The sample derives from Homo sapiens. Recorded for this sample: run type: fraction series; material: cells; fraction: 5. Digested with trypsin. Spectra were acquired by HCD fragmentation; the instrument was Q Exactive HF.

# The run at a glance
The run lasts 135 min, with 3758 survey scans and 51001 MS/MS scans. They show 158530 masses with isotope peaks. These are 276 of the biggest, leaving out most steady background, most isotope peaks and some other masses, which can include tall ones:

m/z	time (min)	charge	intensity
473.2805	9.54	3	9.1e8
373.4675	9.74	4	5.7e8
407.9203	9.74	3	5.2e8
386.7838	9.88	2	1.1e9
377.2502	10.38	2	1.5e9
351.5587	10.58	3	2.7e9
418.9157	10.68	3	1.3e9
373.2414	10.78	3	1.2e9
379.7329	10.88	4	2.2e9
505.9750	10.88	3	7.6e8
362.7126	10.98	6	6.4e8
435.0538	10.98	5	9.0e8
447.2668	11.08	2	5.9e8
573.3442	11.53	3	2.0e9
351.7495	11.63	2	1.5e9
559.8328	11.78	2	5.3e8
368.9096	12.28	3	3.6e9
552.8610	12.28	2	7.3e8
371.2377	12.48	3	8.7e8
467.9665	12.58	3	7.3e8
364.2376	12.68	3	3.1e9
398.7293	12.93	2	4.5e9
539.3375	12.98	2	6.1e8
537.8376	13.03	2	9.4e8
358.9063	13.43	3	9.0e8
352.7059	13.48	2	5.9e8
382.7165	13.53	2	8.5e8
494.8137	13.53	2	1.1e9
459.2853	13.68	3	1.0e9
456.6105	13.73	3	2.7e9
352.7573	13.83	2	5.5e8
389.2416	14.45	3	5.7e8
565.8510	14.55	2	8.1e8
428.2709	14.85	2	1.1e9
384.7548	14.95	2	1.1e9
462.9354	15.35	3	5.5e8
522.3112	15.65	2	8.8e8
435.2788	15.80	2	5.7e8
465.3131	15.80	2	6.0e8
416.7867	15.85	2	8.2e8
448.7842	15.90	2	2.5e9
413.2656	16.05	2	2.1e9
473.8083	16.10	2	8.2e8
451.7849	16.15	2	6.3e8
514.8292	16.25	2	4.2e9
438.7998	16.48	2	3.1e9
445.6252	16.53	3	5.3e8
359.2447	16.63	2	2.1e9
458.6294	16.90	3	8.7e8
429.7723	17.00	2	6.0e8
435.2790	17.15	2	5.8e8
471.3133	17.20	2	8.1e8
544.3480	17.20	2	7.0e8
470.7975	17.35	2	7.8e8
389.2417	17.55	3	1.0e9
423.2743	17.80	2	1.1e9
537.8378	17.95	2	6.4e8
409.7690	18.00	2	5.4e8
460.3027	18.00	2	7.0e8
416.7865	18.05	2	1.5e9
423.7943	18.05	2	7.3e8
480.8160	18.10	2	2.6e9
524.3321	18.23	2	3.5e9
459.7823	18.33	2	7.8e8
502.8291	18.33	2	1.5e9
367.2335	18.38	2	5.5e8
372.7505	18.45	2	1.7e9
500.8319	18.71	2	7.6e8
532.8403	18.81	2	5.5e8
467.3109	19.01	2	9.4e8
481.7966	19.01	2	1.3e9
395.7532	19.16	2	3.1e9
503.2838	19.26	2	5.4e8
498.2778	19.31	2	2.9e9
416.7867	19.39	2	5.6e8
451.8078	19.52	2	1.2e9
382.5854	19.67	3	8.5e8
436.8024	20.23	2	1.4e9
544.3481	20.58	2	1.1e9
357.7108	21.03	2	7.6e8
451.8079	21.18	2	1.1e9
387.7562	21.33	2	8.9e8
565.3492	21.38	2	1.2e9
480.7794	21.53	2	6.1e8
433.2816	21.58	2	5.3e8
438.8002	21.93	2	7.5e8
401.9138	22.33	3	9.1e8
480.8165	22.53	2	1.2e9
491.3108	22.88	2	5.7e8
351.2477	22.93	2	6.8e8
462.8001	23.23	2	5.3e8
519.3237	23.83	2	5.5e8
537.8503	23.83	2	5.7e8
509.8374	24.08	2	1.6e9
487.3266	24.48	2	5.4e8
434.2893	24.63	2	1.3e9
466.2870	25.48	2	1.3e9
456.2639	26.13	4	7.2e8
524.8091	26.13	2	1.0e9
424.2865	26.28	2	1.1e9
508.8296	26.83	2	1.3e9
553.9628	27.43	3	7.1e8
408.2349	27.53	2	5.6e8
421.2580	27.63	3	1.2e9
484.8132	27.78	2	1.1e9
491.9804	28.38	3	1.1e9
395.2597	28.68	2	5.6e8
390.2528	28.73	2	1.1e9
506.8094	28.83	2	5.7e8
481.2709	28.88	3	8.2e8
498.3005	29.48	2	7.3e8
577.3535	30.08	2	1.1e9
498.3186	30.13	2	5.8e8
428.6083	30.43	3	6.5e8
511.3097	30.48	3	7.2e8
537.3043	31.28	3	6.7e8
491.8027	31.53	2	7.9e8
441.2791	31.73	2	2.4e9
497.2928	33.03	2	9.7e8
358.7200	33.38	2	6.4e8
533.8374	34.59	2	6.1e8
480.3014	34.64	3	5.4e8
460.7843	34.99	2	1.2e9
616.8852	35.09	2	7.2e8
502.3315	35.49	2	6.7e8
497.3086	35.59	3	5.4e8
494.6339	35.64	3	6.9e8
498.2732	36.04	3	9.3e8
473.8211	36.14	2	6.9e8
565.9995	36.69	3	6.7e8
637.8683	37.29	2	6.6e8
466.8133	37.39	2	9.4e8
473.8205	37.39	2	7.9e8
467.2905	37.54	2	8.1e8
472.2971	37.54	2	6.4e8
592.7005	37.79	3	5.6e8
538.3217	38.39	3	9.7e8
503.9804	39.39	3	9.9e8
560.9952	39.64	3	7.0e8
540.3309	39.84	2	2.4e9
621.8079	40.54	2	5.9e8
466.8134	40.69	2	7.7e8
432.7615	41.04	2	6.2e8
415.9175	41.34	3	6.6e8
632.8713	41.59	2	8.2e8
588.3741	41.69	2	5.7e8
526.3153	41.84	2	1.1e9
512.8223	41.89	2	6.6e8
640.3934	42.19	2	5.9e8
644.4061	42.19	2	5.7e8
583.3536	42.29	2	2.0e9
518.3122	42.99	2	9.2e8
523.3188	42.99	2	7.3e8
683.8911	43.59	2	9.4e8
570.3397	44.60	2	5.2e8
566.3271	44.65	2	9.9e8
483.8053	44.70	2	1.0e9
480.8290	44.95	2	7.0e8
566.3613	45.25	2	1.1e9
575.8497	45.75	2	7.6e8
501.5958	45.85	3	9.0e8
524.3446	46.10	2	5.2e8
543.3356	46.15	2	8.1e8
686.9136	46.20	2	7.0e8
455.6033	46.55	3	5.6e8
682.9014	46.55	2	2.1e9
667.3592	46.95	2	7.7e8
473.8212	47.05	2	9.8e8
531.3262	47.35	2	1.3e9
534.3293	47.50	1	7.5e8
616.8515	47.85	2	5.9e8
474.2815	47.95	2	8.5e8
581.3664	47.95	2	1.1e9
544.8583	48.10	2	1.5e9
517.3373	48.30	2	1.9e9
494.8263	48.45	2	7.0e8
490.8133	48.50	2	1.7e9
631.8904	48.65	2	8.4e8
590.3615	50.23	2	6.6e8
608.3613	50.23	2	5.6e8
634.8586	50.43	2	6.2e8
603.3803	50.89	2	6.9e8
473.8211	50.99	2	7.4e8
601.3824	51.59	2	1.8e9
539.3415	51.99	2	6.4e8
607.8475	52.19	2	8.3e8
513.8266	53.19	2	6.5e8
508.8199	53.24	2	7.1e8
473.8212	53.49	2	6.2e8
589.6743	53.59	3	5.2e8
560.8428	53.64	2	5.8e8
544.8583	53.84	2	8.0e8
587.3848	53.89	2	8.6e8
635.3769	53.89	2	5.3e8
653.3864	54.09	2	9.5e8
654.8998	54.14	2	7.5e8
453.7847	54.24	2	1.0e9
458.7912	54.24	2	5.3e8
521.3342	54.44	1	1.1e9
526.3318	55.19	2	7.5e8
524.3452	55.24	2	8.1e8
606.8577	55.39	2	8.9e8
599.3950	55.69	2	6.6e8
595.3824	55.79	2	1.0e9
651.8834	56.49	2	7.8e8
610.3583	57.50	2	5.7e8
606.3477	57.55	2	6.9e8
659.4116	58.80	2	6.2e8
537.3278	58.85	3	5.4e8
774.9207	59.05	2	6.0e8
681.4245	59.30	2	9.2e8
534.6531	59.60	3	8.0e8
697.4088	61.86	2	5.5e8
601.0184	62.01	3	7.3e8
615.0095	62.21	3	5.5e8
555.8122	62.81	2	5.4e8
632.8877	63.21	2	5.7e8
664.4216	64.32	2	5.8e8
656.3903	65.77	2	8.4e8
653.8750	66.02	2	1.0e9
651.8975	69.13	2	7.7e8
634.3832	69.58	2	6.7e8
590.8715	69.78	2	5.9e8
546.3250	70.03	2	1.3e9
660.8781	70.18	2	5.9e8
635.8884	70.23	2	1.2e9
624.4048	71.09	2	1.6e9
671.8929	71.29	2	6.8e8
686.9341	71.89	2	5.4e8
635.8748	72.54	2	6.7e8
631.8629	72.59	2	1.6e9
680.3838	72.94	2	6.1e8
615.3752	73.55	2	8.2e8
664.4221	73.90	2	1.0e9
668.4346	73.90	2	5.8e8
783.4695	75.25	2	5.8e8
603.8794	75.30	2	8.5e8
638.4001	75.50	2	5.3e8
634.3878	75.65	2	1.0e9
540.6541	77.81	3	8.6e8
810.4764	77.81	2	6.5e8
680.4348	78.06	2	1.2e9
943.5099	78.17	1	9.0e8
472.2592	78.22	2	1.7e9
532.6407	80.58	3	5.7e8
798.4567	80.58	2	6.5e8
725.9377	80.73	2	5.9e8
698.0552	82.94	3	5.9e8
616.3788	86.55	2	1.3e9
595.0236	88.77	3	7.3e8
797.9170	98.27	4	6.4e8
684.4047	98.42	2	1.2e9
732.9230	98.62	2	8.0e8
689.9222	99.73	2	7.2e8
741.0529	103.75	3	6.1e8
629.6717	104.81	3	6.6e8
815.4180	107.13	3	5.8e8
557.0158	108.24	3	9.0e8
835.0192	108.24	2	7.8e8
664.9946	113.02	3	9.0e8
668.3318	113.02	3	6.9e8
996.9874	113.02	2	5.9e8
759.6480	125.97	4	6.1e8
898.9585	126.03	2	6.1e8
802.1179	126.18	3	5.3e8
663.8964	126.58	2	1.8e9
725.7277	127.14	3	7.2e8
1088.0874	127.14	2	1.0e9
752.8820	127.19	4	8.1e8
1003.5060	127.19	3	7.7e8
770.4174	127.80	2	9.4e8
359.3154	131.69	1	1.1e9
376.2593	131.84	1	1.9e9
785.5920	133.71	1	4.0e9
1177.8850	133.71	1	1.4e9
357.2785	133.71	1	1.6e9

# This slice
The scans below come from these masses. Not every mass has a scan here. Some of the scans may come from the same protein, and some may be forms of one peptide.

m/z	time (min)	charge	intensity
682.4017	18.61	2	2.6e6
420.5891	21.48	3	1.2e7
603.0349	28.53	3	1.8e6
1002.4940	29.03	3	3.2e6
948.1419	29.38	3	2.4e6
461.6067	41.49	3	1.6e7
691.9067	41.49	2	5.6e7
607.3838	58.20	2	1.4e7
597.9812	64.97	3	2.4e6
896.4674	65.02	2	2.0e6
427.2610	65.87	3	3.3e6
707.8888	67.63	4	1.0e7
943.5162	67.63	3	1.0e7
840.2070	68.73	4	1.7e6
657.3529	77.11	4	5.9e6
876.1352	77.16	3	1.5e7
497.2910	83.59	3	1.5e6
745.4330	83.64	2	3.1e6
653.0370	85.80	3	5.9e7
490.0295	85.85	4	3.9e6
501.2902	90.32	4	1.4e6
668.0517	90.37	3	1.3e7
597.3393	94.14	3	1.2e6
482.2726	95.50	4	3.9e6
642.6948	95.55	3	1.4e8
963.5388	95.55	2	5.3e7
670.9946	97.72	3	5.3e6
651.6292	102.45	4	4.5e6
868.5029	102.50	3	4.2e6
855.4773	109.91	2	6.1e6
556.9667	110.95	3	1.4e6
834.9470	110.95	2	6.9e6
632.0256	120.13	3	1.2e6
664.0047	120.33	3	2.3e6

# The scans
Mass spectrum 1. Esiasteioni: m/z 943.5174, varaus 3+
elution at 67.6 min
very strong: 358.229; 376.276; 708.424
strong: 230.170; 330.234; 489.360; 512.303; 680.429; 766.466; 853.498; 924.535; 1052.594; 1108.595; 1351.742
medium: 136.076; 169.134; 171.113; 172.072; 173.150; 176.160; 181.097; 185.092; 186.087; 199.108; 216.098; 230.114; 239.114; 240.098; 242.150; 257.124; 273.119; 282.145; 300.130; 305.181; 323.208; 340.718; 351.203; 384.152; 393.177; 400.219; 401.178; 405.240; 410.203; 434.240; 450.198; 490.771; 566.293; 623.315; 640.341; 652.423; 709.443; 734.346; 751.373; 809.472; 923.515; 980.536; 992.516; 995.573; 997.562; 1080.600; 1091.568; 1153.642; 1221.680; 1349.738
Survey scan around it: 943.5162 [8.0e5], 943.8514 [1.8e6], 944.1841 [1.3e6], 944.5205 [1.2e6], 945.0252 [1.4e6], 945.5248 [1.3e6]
Assigned peaks: 136.076 (Imm-Y), 171.113 (int PT-CO), 172.072 (int NG), 181.097 (int PT-H2O), 186.087 (int GQ), 199.108 (int PT), 216.098 (int TN), 230.114 (int TGA), 230.170 (cleaved tag), 242.150 (int QL), 257.124 (int QQ), 273.119 (int TNG), 300.130 (int NGQ), 330.234 (a1), 351.203 (int PGPV), 358.229 (b1), 376.276 (y1), 401.178 (int TNGQ), 489.360 (y2), 512.303 (b3), 566.293 (int PGPVTN), 652.423 (y3), 680.429 (a5), 708.424 (b5), 709.443 (y4), 766.466 (y5), 809.472 (b6), 853.498 (y6), 923.515 (b7), 924.535 (y7), 980.536 (b8), 995.573 (y8), 1052.594 (y9), 1080.600 (a9), 1091.568 (b9-NH3), 1108.595 (b9), 1153.642 (y10), 1221.680 (b10), 1349.738 (b11), 1351.742 (y12)
Assignment: (+229.16)-QPGPVTNGQLQQPTTGAASGGYIK(+229.16)
Confidence: 99%
Source protein: Synaptosomal-associated protein 23 (SNAP23, O00161)

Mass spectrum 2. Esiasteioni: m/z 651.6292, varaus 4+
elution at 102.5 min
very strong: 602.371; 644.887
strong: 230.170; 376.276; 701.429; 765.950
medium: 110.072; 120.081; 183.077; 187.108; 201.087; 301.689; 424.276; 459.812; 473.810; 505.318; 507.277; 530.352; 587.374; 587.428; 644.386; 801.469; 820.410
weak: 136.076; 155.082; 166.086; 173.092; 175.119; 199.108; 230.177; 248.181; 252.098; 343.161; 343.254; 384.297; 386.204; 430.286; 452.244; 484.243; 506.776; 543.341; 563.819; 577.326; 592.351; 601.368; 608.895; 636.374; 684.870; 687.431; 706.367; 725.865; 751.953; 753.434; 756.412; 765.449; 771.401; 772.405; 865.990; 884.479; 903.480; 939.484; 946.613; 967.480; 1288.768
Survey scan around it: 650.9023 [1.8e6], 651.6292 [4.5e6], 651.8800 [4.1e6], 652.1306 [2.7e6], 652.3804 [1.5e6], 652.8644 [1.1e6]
Assigned peaks: 136.076 (Imm-Y), 173.092 (int EA-CO), 183.077 (int EA-H2O), 201.087 (int EA), 230.170 (cleaved tag), 301.689 (y3++), 343.161 (int LND), 376.276 (y1), 424.276 (b3++), 473.810 (b4++), 505.318 (y2), 530.352 (b5++), 587.374 (b6++), 587.428 (b1), 602.371 (y3), 636.374 (b7-NH3++), 644.887 (b7++), 701.429 (b8++), 765.950 (b9++), 801.469 (b10++), 865.990 (b11++), 946.613 (b4), 1288.768 (b7)
Assignment: (+229.16)-K(+229.16)PYVLNDLEAEASLPEK(+229.16)
Confidence: 99%
Source protein: Nucleolar protein 16 (NOP16, Q9Y3C1)

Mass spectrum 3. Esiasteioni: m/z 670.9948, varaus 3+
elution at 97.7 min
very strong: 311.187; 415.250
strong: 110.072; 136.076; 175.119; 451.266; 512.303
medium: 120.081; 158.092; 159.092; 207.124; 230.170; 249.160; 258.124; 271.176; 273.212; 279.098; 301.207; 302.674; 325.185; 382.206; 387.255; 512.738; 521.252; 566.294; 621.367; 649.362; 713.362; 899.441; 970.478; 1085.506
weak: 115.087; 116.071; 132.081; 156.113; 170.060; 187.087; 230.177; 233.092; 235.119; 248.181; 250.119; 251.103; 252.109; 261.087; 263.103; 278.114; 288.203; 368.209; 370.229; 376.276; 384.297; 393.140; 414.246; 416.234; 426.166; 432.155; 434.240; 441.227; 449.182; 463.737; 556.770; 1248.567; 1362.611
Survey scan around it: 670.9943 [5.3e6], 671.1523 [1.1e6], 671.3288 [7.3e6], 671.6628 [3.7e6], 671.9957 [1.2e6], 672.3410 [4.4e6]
Assigned peaks: 110.072 (Imm-H), 120.081 (Imm-F), 136.076 (Imm-Y), 158.092 (y1-NH3), 159.092 (Imm-W), 175.119 (y1), 207.124 (int PH-CO), 230.170 (cleaved tag), 235.119 (int PH), 250.119 (int NY-CO), 251.103 (int YD-CO), 252.109 (int HN), 258.124 (int AW), 263.103 (int FD), 271.176 (y2-NH3), 273.212 (a1), 278.114 (int NY), 279.098 (int YD), 288.203 (y2), 301.207 (b1), 325.185 (b4++), 382.206 (b5++), 387.255 (a2), 393.140 (int NYD), 415.250 (b2), 426.166 (int FDY), 434.240 (y3-NH3), 449.182 (int WFD), 451.266 (y3), 463.737 (b6++), 512.303 (b3), 512.738 (b7-NH3++), 521.252 (b7++), 556.770 (b8++), 566.294 (y4), 621.367 (a4), 649.362 (b4), 713.362 (y5), 899.441 (y6), 970.478 (y7), 1085.506 (y8), 1248.567 (y9), 1362.611 (y10)
Assignment: (+229.16)-ANPHNYDAWFDYLR
Confidence: 99%
Source protein: Crooked neck-like protein 1 (CRNKL1, Q9BZJ0)

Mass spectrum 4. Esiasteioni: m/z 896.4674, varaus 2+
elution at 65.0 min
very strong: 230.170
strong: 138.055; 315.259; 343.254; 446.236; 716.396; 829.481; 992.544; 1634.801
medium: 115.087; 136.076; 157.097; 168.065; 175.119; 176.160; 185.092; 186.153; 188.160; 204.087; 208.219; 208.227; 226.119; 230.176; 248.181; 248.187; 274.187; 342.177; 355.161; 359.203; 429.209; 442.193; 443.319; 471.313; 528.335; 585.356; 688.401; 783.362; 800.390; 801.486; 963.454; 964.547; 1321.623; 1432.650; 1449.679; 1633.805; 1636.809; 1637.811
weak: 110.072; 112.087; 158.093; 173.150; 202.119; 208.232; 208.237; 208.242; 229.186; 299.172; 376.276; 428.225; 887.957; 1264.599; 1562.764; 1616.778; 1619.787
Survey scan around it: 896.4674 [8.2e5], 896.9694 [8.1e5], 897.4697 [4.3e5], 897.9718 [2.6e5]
Assigned peaks: 112.087 (Imm-R-NH3), 136.076 (Imm-Y), 157.097 (int SP-CO), 158.093 (y1-NH3), 175.119 (y1), 185.092 (int SP), 226.119 (int PQ), 230.170 (cleaved tag), 315.259 (a1), 342.177 (y3-NH3), 343.254 (b1), 355.161 (int PQE), 359.203 (y3), 428.225 (y4-H2O), 429.209 (y4-NH3), 442.193 (int PQES), 443.319 (a2), 446.236 (y4), 471.313 (b2), 528.335 (b3), 585.356 (b4), 688.401 (a5), 716.396 (b5), 783.362 (y7-NH3), 800.390 (y7), 801.486 (a6), 829.481 (b6), 887.957 (precursor-NH3++), 963.454 (y8), 964.547 (a7), 992.544 (b7), 1264.599 (y11), 1321.623 (y12), 1432.650 (y13-NH3), 1449.679 (y13)
Assignment: (+229.16)-LQGGMLYPQESPSR
Confidence: 99%
Source protein: Beta-glucuronidase (GUSB, P08236)

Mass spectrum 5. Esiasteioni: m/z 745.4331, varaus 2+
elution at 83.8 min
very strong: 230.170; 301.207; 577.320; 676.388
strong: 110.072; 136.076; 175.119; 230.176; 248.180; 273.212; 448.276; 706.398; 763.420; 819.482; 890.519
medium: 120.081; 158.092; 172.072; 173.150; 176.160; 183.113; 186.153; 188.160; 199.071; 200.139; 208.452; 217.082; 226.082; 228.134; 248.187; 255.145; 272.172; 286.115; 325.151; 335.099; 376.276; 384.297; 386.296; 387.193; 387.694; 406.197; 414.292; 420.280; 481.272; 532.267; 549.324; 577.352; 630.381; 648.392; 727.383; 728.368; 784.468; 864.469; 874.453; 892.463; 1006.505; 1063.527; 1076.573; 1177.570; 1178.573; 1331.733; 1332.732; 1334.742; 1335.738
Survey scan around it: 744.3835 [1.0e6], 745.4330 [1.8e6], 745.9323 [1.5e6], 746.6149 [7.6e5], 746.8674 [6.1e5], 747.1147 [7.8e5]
Assigned peaks: 136.076 (Imm-Y), 158.092 (y1-NH3), 175.119 (y1), 230.170 (cleaved tag), 255.145 (y2-NH3), 272.172 (y2), 273.212 (a1), 301.207 (b1), 386.296 (a2), 406.197 (int IYE), 414.292 (b2), 577.352 (b3), 706.398 (b4), 784.468 (y7), 819.482 (b5), 890.519 (b6), 1076.573 (y9)
Assignment: (+229.16)-AIYELAISQPR
Confidence: 99%
Source protein: Crooked neck-like protein 1 (CRNKL1, Q9BZJ0)

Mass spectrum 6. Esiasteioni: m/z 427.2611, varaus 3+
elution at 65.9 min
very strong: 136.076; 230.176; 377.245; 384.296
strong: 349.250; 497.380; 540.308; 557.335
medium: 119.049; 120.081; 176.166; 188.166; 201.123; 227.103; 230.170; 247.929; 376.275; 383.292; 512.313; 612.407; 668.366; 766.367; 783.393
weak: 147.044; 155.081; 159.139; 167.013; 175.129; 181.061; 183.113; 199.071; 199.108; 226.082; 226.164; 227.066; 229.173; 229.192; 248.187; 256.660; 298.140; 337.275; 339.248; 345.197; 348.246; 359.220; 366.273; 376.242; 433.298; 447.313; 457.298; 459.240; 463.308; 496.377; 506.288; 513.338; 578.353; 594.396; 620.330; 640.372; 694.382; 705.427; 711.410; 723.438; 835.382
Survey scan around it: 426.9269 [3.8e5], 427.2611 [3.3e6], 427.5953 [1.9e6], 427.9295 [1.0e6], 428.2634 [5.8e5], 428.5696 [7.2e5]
Assigned peaks: no assignments
Assignment: no peptide assigned

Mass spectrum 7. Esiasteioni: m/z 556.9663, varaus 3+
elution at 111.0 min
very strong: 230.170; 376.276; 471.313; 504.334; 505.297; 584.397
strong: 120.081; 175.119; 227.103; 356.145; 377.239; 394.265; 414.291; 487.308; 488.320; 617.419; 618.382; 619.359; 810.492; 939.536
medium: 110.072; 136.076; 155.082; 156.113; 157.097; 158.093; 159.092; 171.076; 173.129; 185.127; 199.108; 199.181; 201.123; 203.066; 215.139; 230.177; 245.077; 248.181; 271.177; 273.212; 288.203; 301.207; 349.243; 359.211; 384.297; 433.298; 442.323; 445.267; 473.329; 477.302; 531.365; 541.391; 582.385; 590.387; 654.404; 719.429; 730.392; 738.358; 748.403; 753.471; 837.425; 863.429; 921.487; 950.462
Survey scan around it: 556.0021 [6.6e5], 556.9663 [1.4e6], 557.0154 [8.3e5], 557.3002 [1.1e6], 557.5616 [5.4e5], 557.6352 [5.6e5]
Assigned peaks: 120.081 (Imm-F), 158.093 (y1-NH3), 175.119 (y1), 230.170 (cleaved tag), 271.177 (y2-NH3), 288.203 (y2), 349.243 (a1), 377.239 (b1), 477.302 (a2), 488.320 (y4), 505.297 (b2), 590.387 (a3), 618.382 (b3), 619.359 (y5), 719.429 (b4), 730.392 (y6-H2O), 748.403 (y6), 863.429 (y7), 921.487 (b6), 950.462 (y8)
Assignment: (+229.16)-FQLTSDEMSLLR
Confidence: 99%
Source protein: Conserved oligomeric Golgi complex subunit 6 (COG6, Q9Y2V7)

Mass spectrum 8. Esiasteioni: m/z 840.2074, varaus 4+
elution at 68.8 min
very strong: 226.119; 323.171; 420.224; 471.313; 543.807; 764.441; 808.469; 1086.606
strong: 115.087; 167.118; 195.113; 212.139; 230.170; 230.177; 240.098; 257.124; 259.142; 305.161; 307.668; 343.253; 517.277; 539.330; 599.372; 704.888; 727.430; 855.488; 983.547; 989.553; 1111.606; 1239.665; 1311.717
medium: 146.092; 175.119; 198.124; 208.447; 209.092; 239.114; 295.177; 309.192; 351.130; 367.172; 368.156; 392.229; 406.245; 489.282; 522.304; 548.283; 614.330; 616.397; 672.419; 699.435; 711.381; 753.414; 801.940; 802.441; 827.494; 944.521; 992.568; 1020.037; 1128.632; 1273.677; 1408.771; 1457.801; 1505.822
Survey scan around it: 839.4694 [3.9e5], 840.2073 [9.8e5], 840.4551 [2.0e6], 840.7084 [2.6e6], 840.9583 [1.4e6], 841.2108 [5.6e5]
Assigned peaks: 167.118 (int PP-CO), 175.119 (y1), 195.113 (int PP), 198.124 (int QP-CO), 226.119 (int QP), 230.170 (cleaved tag), 257.124 (int QQ), 323.171 (int QPP), 343.253 (b1), 420.224 (int PPQP), 471.313 (b2), 517.277 (int PPQPP), 522.304 (y5-NH3), 539.330 (y5), 543.807 (y10++), 548.283 (int PQPPQ), 599.372 (b3), 614.330 (int PPQPPP), 699.435 (a4), 704.888 (y13++), 727.430 (b4), 753.414 (y14++), 764.441 (y7), 801.940 (y15++), 802.441 (y15++ isotope), 827.494 (a5), 855.488 (b5), 983.547 (b6), 989.553 (y9), 1086.606 (y10), 1111.606 (b7), 1239.665 (b8), 1311.717 (y12), 1408.771 (y13), 1505.822 (y14)
Assignment: (+229.16)-LQQQQQQQPPQPPPPPPQPPQPQPGPLR
Confidence: 99%
Source protein: Homeobox protein CDX-2 (CDX2, Q99626)

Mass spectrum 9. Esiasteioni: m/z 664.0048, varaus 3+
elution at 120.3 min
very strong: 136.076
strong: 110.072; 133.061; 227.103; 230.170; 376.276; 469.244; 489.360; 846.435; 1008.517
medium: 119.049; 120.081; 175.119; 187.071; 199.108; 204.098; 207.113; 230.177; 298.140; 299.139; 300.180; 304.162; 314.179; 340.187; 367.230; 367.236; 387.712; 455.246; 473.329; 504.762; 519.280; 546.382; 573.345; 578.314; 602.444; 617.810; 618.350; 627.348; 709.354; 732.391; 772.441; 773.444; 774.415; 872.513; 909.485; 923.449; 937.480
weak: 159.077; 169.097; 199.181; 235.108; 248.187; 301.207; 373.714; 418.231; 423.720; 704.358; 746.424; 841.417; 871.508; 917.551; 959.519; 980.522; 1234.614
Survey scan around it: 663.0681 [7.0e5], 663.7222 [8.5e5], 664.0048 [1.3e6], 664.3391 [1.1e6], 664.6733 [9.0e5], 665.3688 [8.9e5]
Assigned peaks: 110.072 (Imm-H), 120.081 (Imm-F), 133.061 (y1), 136.076 (Imm-Y), 169.097 (int AP), 187.071 (y2-NH3), 199.108 (int PE-CO), 204.098 (y2), 207.113 (int YA-CO), 227.103 (int PE), 230.170 (cleaved tag), 235.108 (int YA), 298.140 (int APE), 314.179 (b3++), 340.187 (int PEL), 367.230 (b1), 387.712 (b4++), 469.244 (b5++), 504.762 (b6++), 519.280 (int ELLY), 617.810 (b8++), 627.348 (b3), 746.424 (a4), 774.415 (b4), 909.485 (a5), 937.480 (b5), 980.522 (a6), 1008.517 (b6), 1234.614 (b8)
Assignment: (+229.16)-HPYFYAPELLYYAN
Confidence: 99%
Source protein: Albumin (ALB, P02769, Bos taurus), a common contaminant

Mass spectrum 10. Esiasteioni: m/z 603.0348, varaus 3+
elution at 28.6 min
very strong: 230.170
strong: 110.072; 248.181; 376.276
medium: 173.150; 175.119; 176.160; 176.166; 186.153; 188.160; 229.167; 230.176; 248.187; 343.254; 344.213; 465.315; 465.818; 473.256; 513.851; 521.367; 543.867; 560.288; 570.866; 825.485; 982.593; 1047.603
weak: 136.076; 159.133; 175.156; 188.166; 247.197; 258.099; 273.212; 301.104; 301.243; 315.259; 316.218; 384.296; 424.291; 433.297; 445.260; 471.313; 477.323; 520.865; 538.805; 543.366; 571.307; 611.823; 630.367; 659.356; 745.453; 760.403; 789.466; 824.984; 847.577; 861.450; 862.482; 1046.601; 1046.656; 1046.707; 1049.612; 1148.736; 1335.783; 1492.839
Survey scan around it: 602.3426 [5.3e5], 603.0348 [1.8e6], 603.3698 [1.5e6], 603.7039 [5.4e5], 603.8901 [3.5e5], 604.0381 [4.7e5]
Assigned peaks: 230.170 (cleaved tag), 316.218 (a1), 344.213 (b1), 376.276 (y1), 424.291 (y3++), 445.260 (a2), 465.315 (y4-NH3++), 473.256 (b2), 560.288 (b3), 659.356 (b4), 760.403 (b5), 847.577 (y3), 861.450 (b6), 1148.736 (y6)
Assignment: (+229.16)-NESVTTVNK(+229.16)K(+229.16)
Confidence: 99%
Source protein: PWWP domain-containing protein 2A (PWWP2A, Q96N64)

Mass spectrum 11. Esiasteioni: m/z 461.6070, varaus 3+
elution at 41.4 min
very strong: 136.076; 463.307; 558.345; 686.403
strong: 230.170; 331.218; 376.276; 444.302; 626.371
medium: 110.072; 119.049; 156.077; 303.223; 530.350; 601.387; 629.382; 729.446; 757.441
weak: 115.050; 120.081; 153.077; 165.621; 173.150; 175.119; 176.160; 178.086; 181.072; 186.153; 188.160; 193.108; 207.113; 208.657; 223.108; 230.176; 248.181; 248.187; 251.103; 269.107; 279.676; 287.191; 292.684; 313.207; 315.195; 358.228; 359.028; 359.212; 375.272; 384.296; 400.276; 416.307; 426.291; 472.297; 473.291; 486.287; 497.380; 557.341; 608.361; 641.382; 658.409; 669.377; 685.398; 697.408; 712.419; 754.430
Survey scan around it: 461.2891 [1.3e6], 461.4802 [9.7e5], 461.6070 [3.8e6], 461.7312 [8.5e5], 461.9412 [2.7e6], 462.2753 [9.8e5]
Assigned peaks: 136.076 (Imm-Y), 223.108 (int YS-CO), 230.170 (cleaved tag), 251.103 (int YS), 303.223 (a1), 331.218 (b1), 376.276 (y1), 416.307 (a2), 426.291 (b2-H2O), 444.302 (b2), 463.307 (y2), 530.350 (a3), 558.345 (b3), 601.387 (a4), 608.361 (y3-H2O), 626.371 (y3), 629.382 (b4), 658.409 (a5), 669.377 (b5-NH3), 686.403 (b5), 697.408 (y4), 729.446 (a6), 754.430 (y5), 757.441 (b6)
Assignment: (+229.16)-TLNAGAYSK(+229.16)
Confidence: 99%
Source protein: Palmitoyl-protein thioesterase 1 (PPT1, P50897)

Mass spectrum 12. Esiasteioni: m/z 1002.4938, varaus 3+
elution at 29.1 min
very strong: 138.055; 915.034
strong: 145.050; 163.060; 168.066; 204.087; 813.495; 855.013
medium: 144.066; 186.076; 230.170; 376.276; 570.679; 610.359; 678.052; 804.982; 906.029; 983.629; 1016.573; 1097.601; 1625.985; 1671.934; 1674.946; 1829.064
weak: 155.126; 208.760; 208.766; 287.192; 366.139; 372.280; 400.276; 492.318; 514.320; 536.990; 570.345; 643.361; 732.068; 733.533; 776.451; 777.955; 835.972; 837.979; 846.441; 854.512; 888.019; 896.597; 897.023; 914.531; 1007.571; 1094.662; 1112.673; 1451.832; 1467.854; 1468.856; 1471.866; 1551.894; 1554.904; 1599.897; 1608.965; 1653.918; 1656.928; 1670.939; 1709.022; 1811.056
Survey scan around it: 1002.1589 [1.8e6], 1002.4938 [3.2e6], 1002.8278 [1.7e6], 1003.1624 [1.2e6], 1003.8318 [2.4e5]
Assigned peaks: 138.055 (HexNAc fragment oxonium), 144.066 (HexNAc fragment oxonium), 168.066 (HexNAc-2H2O oxonium), 186.076 (HexNAc-H2O oxonium), 204.087 (HexNAc oxonium), 230.170 (cleaved tag), 287.192 (b1), 366.139 (HexHexNAc oxonium), 372.280 (a2), 376.276 (y1), 400.276 (b2), 492.318 (y4++), 514.320 (b3), 610.359 (Y1+++), 643.361 (b4), 678.052 (Y2+++), 732.068 (Y3+++), 733.533 (y2), 813.495 (Y0++), 896.597 (y3), 915.034 (Y1++), 983.629 (y4), 1016.573 (Y2++), 1094.662 (y5-H2O), 1097.601 (Y3++), 1112.673 (y5), 1625.985 (Y0), 1829.064 (Y1)
Assignment: (+229.16)-GIN(+1378.48)ESYK(+229.16)K(+229.16) picked at isotope +1
Confidence: 90%
Source protein: Palmitoyl-protein thioesterase 1 (PPT1, P50897)

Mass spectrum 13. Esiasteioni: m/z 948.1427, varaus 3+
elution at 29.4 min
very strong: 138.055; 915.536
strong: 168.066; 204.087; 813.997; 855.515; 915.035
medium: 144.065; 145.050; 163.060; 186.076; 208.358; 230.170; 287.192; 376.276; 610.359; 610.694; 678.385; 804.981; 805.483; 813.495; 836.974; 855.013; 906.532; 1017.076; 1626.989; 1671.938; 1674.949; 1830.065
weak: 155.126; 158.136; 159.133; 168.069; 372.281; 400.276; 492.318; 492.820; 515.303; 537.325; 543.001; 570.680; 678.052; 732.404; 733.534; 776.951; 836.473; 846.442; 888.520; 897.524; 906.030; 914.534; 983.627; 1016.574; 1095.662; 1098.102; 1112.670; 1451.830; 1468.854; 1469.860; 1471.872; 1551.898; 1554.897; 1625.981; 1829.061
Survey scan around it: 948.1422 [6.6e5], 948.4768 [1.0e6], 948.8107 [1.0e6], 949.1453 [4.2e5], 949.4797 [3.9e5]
Assigned peaks: 138.055 (HexNAc fragment oxonium), 144.065 (HexNAc fragment oxonium), 168.066 (HexNAc-2H2O oxonium), 186.076 (HexNAc-H2O oxonium), 204.087 (HexNAc oxonium), 230.170 (cleaved tag), 287.192 (b1), 372.281 (a2), 376.276 (y1), 400.276 (b2), 492.318 (y4++), 492.820 (y4++ isotope), 610.359 (Y1+++), 678.052 (Y2+++), 678.385 (Y2+++ isotope), 733.534 (y2), 813.495 (Y0++), 813.997 (Y0++ isotope), 915.035 (Y1++), 915.536 (Y1++ isotope), 983.627 (y4), 1016.574 (Y2++), 1112.670 (y5), 1625.981 (Y0), 1829.061 (Y1), 1830.065 (Y1 isotope)
Assignment: (+229.16)-GIN(+1216.42)ESYK(+229.16)K(+229.16)
Confidence: 90%
Source protein: Palmitoyl-protein thioesterase 1 (PPT1, P50897)

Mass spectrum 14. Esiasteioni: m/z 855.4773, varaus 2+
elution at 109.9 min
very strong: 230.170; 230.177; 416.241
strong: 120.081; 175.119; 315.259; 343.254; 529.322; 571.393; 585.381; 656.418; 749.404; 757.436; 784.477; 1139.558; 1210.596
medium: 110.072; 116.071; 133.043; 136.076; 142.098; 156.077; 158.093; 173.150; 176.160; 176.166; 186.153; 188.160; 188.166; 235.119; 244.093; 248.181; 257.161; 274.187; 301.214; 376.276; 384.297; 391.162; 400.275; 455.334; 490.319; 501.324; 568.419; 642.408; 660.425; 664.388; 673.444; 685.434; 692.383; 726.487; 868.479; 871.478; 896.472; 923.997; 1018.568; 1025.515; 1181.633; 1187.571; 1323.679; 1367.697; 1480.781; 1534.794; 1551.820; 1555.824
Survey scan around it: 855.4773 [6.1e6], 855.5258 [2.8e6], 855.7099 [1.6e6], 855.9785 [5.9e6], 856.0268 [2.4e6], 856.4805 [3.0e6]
Assigned peaks: 120.081 (Imm-F), 136.076 (Imm-Y), 158.093 (y1-NH3), 175.119 (y1), 230.170 (cleaved tag), 244.093 (int Q(+0.98)N), 257.161 (y2-NH3), 274.187 (y2), 315.259 (a1), 343.254 (b1), 391.162 (int FQ(+0.98)N), 400.275 (b2), 501.324 (a3), 529.322 (b3), 571.393 (y5), 664.388 (a4), 685.434 (y6), 692.383 (b4), 749.404 (b5), 868.479 (a6), 896.472 (b6), 1018.568 (y9), 1025.515 (b7), 1139.558 (b8), 1181.633 (y10), 1210.596 (b9), 1323.679 (b10), 1367.697 (y12)
Assignment: (+229.16)-LGEYGFQ(+0.98)NALIVR
Confidence: 85%
Close rivals: (+229.16)-LGEYGFQN(+0.98)ALIVR 15%
Source protein: Albumin (ALB, P02769, Bos taurus), a common contaminant

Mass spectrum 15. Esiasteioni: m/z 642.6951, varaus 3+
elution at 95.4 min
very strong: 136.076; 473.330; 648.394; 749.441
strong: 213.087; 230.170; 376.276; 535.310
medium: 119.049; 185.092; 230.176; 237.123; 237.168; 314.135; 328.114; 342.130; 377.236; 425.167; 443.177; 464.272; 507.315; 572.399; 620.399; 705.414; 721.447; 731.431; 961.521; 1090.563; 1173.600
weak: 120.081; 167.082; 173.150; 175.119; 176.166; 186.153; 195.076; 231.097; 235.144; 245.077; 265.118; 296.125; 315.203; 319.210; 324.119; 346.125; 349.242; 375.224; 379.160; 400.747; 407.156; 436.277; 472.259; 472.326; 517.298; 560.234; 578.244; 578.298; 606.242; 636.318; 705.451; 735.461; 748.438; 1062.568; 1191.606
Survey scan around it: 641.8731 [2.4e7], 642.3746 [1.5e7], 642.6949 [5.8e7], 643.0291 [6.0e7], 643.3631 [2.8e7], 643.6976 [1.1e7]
Assigned peaks: 120.081 (Imm-F), 136.076 (Imm-Y), 185.092 (int PD-CO), 213.087 (int PD), 230.170 (cleaved tag), 231.097 (int ET), 237.123 (int TY-CO), 237.168 (y2++), 245.077 (int DE), 265.118 (int TY), 296.125 (int TPD-H2O), 314.135 (int TPD), 324.119 (int PDE-H2O), 328.114 (int DET-H2O), 342.130 (int PDE), 346.125 (int DET), 349.242 (a1), 376.276 (y1), 377.236 (b1), 436.277 (a2), 443.177 (int TPDE), 464.272 (b2), 473.330 (y2), 507.315 (a3), 517.298 (b3-H2O), 535.310 (b3), 572.399 (y3), 606.242 (int PDETY), 620.399 (a4), 648.394 (b4), 721.447 (a5), 731.431 (b5-H2O), 735.461 (y4), 749.441 (b5), 961.521 (b7), 1062.568 (y7-H2O), 1090.563 (b8), 1173.600 (b9-H2O), 1191.606 (b9)
Assignment: (+229.16)-FSALTPDETYVPK(+229.16)
Confidence: 99%
Source protein: Albumin (ALB, P02769, Bos taurus), a common contaminant

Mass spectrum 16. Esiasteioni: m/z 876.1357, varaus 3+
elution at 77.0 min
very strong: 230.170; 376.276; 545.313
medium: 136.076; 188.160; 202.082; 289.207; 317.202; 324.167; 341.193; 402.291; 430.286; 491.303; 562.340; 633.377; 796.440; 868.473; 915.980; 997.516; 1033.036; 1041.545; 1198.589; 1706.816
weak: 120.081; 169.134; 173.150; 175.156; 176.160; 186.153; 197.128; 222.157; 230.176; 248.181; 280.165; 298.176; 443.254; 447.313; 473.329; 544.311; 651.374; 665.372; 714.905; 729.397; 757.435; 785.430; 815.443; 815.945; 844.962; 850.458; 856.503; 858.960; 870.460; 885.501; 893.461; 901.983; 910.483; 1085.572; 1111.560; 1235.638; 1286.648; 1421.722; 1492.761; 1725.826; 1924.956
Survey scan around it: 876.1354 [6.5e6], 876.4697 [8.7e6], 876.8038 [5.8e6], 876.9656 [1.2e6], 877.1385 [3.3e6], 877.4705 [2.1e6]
Assigned peaks: 120.081 (Imm-F), 136.076 (Imm-Y), 169.134 (int PV-CO), 197.128 (int PV), 202.082 (int SN), 230.170 (cleaved tag), 280.165 (int PVT-H2O), 289.207 (a1), 298.176 (int PVT), 317.202 (b1), 341.193 (int PSR), 376.276 (y1), 402.291 (a2), 430.286 (b2), 443.254 (b6++), 491.303 (y2), 544.311 (int PVTFV), 545.313 (b3), 562.340 (y3), 633.377 (y4), 665.372 (b10++), 714.905 (b11++), 729.397 (b5), 796.440 (y5), 815.443 (b13++), 815.945 (b13++ isotope), 858.960 (b14++), 868.473 (b6-NH3), 870.460 (precursor-NH3+++), 885.501 (b6), 893.461 (y6-NH3), 910.483 (y6), 915.980 (b15++), 997.516 (y7), 1033.036 (b17++), 1041.545 (y17++), 1111.560 (y8), 1198.589 (y9)
Assignment: (+229.16)-SLDPSRPVTFVSNSNYAADK(+229.16)
Confidence: 99%
Source protein: Beta-glucuronidase (GUSB, P08236)

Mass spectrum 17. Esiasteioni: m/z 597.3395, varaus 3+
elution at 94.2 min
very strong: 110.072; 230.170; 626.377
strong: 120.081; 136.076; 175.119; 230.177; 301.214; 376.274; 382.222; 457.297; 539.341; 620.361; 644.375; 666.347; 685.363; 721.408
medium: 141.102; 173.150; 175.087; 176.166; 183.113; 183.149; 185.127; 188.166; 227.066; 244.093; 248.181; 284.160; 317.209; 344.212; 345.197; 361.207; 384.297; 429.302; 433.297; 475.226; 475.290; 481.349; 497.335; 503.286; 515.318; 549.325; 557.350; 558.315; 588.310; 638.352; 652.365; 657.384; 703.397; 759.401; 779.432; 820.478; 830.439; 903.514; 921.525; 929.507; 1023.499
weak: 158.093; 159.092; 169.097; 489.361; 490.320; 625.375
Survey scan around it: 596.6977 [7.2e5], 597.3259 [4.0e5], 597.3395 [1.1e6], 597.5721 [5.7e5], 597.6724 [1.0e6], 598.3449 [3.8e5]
Assigned peaks: 136.076 (Imm-Y), 158.093 (y1-NH3), 175.119 (y1), 230.170 (cleaved tag), 344.212 (b1), 429.302 (a2), 457.297 (b2), 475.226 (y4), 588.310 (y5), 620.361 (b3), 685.363 (y6), 703.397 (b4-H2O), 721.408 (b4), 820.478 (b5), 903.514 (b6-H2O), 921.525 (b6)
Assignment: (+229.16)-NIYTVTALPIGNER
Confidence: 99%
Source protein: Protein argonaute-1 (AGO1, Q9UL18)

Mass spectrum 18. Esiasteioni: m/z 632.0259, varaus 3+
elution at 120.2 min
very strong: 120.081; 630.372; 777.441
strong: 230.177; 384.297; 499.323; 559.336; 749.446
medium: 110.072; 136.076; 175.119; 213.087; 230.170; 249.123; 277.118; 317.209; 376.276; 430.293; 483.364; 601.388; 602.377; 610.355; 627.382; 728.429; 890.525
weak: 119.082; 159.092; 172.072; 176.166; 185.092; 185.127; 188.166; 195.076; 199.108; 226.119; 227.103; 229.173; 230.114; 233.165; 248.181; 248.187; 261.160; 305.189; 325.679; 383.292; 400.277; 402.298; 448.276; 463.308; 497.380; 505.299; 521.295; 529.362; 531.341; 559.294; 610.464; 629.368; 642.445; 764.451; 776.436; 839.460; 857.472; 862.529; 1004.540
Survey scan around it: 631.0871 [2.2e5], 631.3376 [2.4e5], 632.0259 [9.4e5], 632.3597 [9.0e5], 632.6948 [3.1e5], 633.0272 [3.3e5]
Assigned peaks: no assignments
Assignment: unknown

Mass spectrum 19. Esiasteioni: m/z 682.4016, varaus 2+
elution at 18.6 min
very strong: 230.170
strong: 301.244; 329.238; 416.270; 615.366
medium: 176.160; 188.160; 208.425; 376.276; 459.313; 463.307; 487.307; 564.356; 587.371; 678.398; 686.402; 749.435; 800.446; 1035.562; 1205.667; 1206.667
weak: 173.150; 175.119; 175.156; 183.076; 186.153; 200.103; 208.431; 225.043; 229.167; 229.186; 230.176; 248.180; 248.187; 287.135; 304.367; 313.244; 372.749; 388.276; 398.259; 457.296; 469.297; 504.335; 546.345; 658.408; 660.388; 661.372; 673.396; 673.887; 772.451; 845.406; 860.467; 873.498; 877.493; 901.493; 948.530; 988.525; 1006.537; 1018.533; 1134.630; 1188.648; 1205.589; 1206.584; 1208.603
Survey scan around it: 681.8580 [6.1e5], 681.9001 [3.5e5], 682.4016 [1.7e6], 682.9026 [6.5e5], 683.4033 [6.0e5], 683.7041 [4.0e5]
Assigned peaks: 200.103 (int AQ), 230.170 (cleaved tag), 287.135 (int SAQ), 301.244 (a1), 329.238 (b1), 376.276 (y1), 388.276 (a2), 398.259 (b2-H2O), 416.270 (b2), 459.313 (a3), 463.307 (y2), 469.297 (b3-H2O), 487.307 (b3), 546.345 (y3-H2O), 564.356 (y3), 587.371 (a4), 615.366 (b4), 658.408 (a5), 660.388 (y4-H2O), 661.372 (y4-NH3), 673.396 (precursor-H2O++), 673.887 (precursor-NH3++), 678.398 (y4), 686.402 (b5), 749.435 (y5), 772.451 (a6), 800.446 (b6), 860.467 (y6-NH3), 873.498 (a7), 877.493 (y6), 901.493 (b7), 948.530 (y7), 988.525 (b8), 1018.533 (y8-NH3), 1035.562 (y8)
Assignment: (+229.16)-VSAQANTSK(+229.16)
Confidence: 99%
Source protein: PWWP domain-containing protein 2A (PWWP2A, Q96N64)

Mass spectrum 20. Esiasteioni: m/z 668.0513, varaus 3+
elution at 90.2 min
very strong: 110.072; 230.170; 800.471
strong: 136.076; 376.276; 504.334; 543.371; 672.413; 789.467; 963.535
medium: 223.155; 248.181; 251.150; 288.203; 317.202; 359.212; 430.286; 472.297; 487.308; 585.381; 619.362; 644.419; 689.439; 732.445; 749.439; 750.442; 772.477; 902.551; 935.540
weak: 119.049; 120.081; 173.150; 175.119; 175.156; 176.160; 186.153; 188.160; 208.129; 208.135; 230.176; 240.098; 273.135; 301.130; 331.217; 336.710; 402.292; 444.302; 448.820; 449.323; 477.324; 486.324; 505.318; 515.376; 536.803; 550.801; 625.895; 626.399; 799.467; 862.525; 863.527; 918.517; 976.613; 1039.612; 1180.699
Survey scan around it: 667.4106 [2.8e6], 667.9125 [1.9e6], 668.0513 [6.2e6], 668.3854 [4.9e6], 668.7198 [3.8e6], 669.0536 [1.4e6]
Assigned peaks: 110.072 (Imm-H), 136.076 (Imm-Y), 223.155 (int HL-CO), 230.170 (cleaved tag), 251.150 (int HL), 273.135 (int YH-CO), 301.130 (int YH), 317.202 (b1), 376.276 (y1), 402.292 (a2), 430.286 (b2), 486.324 (y2-H2O), 487.308 (y2-NH3), 504.334 (y2), 515.376 (a3), 543.371 (b3), 550.801 (b7++), 619.362 (y3), 644.419 (a4), 672.413 (b4), 732.445 (y4), 772.477 (a5), 789.467 (y5), 800.471 (b5), 902.551 (y6), 935.540 (a6), 963.535 (b6), 1039.612 (y7)
Assignment: (+229.16)-SLLEQYHLGLDQK(+229.16)
Confidence: 99%
Source protein: Beta-glucuronidase (GUSB, P08236)

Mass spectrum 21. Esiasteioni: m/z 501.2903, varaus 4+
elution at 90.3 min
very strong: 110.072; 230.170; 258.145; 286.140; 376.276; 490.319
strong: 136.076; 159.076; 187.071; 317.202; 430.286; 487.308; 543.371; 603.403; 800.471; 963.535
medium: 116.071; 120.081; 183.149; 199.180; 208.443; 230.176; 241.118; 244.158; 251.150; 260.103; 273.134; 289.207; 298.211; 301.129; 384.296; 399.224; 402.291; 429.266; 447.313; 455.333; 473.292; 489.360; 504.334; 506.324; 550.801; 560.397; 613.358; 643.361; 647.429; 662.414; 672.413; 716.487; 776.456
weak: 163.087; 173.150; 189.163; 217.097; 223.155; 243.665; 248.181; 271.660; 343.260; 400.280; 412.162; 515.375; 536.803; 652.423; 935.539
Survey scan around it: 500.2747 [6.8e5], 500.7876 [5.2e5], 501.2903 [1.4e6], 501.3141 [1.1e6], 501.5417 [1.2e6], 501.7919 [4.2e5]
Same neutral mass as scan 20, in a different charge state and at about the same time. Shared peaks include that scan's b2, b3, b4, b5, b6, b7++, y1 and y2.
Assigned peaks: 110.072 (Imm-H), 136.076 (Imm-Y), 230.170 (cleaved tag), 244.158 (y2-NH3++), 286.140 (int GLD), 289.207 (a1), 317.202 (b1), 376.276 (y1), 399.224 (int LGLD), 402.291 (a2), 430.286 (b2), 487.308 (y2-NH3), 504.334 (y2), 515.375 (a3), 543.371 (b3), 550.801 (b7++), 672.413 (b4), 800.471 (b5), 935.539 (a6), 963.535 (b6)
Assignment: (+229.16)-SLLEQYHLGLDQK(+229.16)
Confidence: 99%
Source protein: Beta-glucuronidase (GUSB, P08236)

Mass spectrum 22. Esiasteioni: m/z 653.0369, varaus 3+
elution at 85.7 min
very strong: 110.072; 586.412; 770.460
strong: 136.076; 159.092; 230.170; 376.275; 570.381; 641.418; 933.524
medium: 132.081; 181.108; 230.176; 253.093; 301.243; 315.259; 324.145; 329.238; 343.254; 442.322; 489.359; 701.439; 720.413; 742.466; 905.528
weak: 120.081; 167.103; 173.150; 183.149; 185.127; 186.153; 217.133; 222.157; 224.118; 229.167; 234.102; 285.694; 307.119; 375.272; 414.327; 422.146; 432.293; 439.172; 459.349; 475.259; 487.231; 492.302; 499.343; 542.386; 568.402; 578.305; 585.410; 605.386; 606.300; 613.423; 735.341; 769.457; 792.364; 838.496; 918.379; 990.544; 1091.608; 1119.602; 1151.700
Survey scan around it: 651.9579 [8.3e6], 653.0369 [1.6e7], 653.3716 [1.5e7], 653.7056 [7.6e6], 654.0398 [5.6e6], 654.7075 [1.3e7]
Assigned peaks: 110.072 (Imm-H), 136.076 (Imm-Y), 159.092 (Imm-W), 230.170 (cleaved tag), 253.093 (int HD), 315.259 (a1), 324.145 (int WH), 343.254 (b1), 376.275 (y1), 414.327 (a2), 439.172 (int WHD), 442.322 (b2), 489.359 (y2), 542.386 (a3), 568.402 (y3-H2O), 570.381 (b3), 586.412 (y3), 613.423 (a4), 641.418 (b4), 701.439 (y4), 742.466 (a5), 770.460 (b5), 838.496 (y5), 905.528 (a6), 933.524 (b6), 1091.608 (a7), 1119.602 (b7)
Assignment: (+229.16)-LVQAEYWHDPIK(+229.16)
Confidence: 99%
Source protein: Palmitoyl-protein thioesterase 1 (PPT1, P50897)

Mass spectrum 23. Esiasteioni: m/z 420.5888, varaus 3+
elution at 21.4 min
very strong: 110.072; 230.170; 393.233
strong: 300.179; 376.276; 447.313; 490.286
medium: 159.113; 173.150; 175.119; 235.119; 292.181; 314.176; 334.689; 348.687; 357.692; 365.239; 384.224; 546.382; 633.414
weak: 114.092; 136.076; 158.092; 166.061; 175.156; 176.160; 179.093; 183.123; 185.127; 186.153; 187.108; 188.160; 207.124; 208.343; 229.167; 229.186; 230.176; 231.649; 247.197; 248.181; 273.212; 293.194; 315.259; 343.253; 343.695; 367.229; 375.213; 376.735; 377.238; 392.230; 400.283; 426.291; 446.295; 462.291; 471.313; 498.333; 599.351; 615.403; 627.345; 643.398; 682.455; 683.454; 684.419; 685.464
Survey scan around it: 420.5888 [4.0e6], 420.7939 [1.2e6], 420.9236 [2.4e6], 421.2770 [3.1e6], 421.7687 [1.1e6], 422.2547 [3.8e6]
Assigned peaks: 110.072 (Imm-H), 136.076 (Imm-Y), 159.113 (int SV-CO), 187.108 (int SV), 207.124 (int PH-CO), 230.170 (cleaved tag), 235.119 (int PH), 314.176 (b3++), 348.687 (b4-H2O++), 357.692 (b4++), 365.239 (a1), 376.276 (y1), 376.735 (y5-H2O++), 393.233 (b1), 447.313 (y2), 462.291 (a2), 490.286 (b2), 546.382 (y3), 599.351 (a3), 615.403 (y4-H2O), 627.345 (b3), 633.414 (y4)
Assignment: (+229.16)-YPHSVAK(+229.16)
Confidence: 99%
Source protein: Beta-glucuronidase (GUSB, P08236)

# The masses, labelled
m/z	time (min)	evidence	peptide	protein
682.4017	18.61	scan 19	(+229.16)-VSAQANTSK(+229.16)	PWWP2A
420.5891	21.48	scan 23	(+229.16)-YPHSVAK(+229.16)	GUSB
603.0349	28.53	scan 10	(+229.16)-NESVTTVNK(+229.16)K(+229.16)	PWWP2A
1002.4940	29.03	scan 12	(+229.16)-GIN(+1378.48)ESYK(+229.16)K(+229.16) picked at isotope +1	PPT1
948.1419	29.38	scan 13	(+229.16)-GIN(+1216.42)ESYK(+229.16)K(+229.16)	PPT1
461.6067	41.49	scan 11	(+229.16)-TLNAGAYSK(+229.16)	PPT1
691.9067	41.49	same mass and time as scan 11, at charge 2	(+229.16)-TLNAGAYSK(+229.16)	PPT1
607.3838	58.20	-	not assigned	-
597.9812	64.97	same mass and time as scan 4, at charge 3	(+229.16)-LQGGMLYPQESPSR	GUSB
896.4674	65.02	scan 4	(+229.16)-LQGGMLYPQESPSR	GUSB
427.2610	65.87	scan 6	not assigned	-
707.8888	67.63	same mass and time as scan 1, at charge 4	(+229.16)-QPGPVTNGQLQQPTTGAASGGYIK(+229.16)	SNAP23
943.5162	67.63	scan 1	(+229.16)-QPGPVTNGQLQQPTTGAASGGYIK(+229.16)	SNAP23
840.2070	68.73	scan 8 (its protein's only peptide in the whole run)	(+229.16)-LQQQQQQQPPQPPPPPPQPPQPQPGPLR	CDX2 (rests on one peptide)
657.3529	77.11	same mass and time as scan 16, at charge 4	(+229.16)-SLDPSRPVTFVSNSNYAADK(+229.16)	GUSB
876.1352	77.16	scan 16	(+229.16)-SLDPSRPVTFVSNSNYAADK(+229.16)	GUSB
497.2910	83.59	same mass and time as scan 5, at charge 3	(+229.16)-AIYELAISQPR	CRNKL1
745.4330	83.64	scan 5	(+229.16)-AIYELAISQPR	CRNKL1
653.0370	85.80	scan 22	(+229.16)-LVQAEYWHDPIK(+229.16)	PPT1
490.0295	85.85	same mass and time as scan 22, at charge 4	(+229.16)-LVQAEYWHDPIK(+229.16)	PPT1
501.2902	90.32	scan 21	(+229.16)-SLLEQYHLGLDQK(+229.16)	GUSB
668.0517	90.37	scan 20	(+229.16)-SLLEQYHLGLDQK(+229.16)	GUSB
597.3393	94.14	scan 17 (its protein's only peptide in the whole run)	(+229.16)-NIYTVTALPIGNER	AGO1 (rests on one peptide)
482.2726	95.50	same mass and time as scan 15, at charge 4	(+229.16)-FSALTPDETYVPK(+229.16)	ALB of Bos taurus, a contaminant
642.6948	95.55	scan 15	(+229.16)-FSALTPDETYVPK(+229.16)	ALB of Bos taurus, a contaminant
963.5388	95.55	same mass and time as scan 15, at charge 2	(+229.16)-FSALTPDETYVPK(+229.16)	ALB of Bos taurus, a contaminant
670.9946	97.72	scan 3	(+229.16)-ANPHNYDAWFDYLR	CRNKL1
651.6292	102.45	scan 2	(+229.16)-K(+229.16)PYVLNDLEAEASLPEK(+229.16)	NOP16
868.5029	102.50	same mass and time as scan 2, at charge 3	(+229.16)-K(+229.16)PYVLNDLEAEASLPEK(+229.16)	NOP16
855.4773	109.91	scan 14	(+229.16)-LGEYGFQ(+0.98)NALIVR (site uncertain)	ALB of Bos taurus, a contaminant
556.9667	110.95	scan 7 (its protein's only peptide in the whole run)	(+229.16)-FQLTSDEMSLLR	COG6 (rests on one peptide)
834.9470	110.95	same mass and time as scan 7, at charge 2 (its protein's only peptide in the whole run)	(+229.16)-FQLTSDEMSLLR	COG6 (rests on one peptide)
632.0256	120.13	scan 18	not assigned	-
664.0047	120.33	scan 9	(+229.16)-HPYFYAPELLYYAN	ALB of Bos taurus, a contaminant

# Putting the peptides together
- Scans 3 and 5: 2 peptides of Crooked neck-like protein 1 (CRNKL1, Q9BZJ0). These scans cover residues 486-499 and 661-671 of its 848 residues.
- Scans 4, 16, 20, 21 and 23: 4 peptides of Beta-glucuronidase (GUSB, P08236). These scans cover residues 23-36, 472-491, 564-576 and 635-641 of its 651 residues.
- Scans 9, 14 and 15: 3 peptides of Albumin (ALB, P02769, Bos taurus), a common contaminant. These scans cover residues 169-182, 421-433 and 511-523 of its 607 residues.
- Scans 10 and 19: 2 peptides of PWWP domain-containing protein 2A (PWWP2A, Q96N64). These scans cover residues 355-364 and 401-409 of its 755 residues.
- Scans 11, 12, 13 and 22: 3 peptides of Palmitoyl-protein thioesterase 1 (PPT1, P50897). These scans cover residues 166-174, 180-191 and 210-217 of its 306 residues.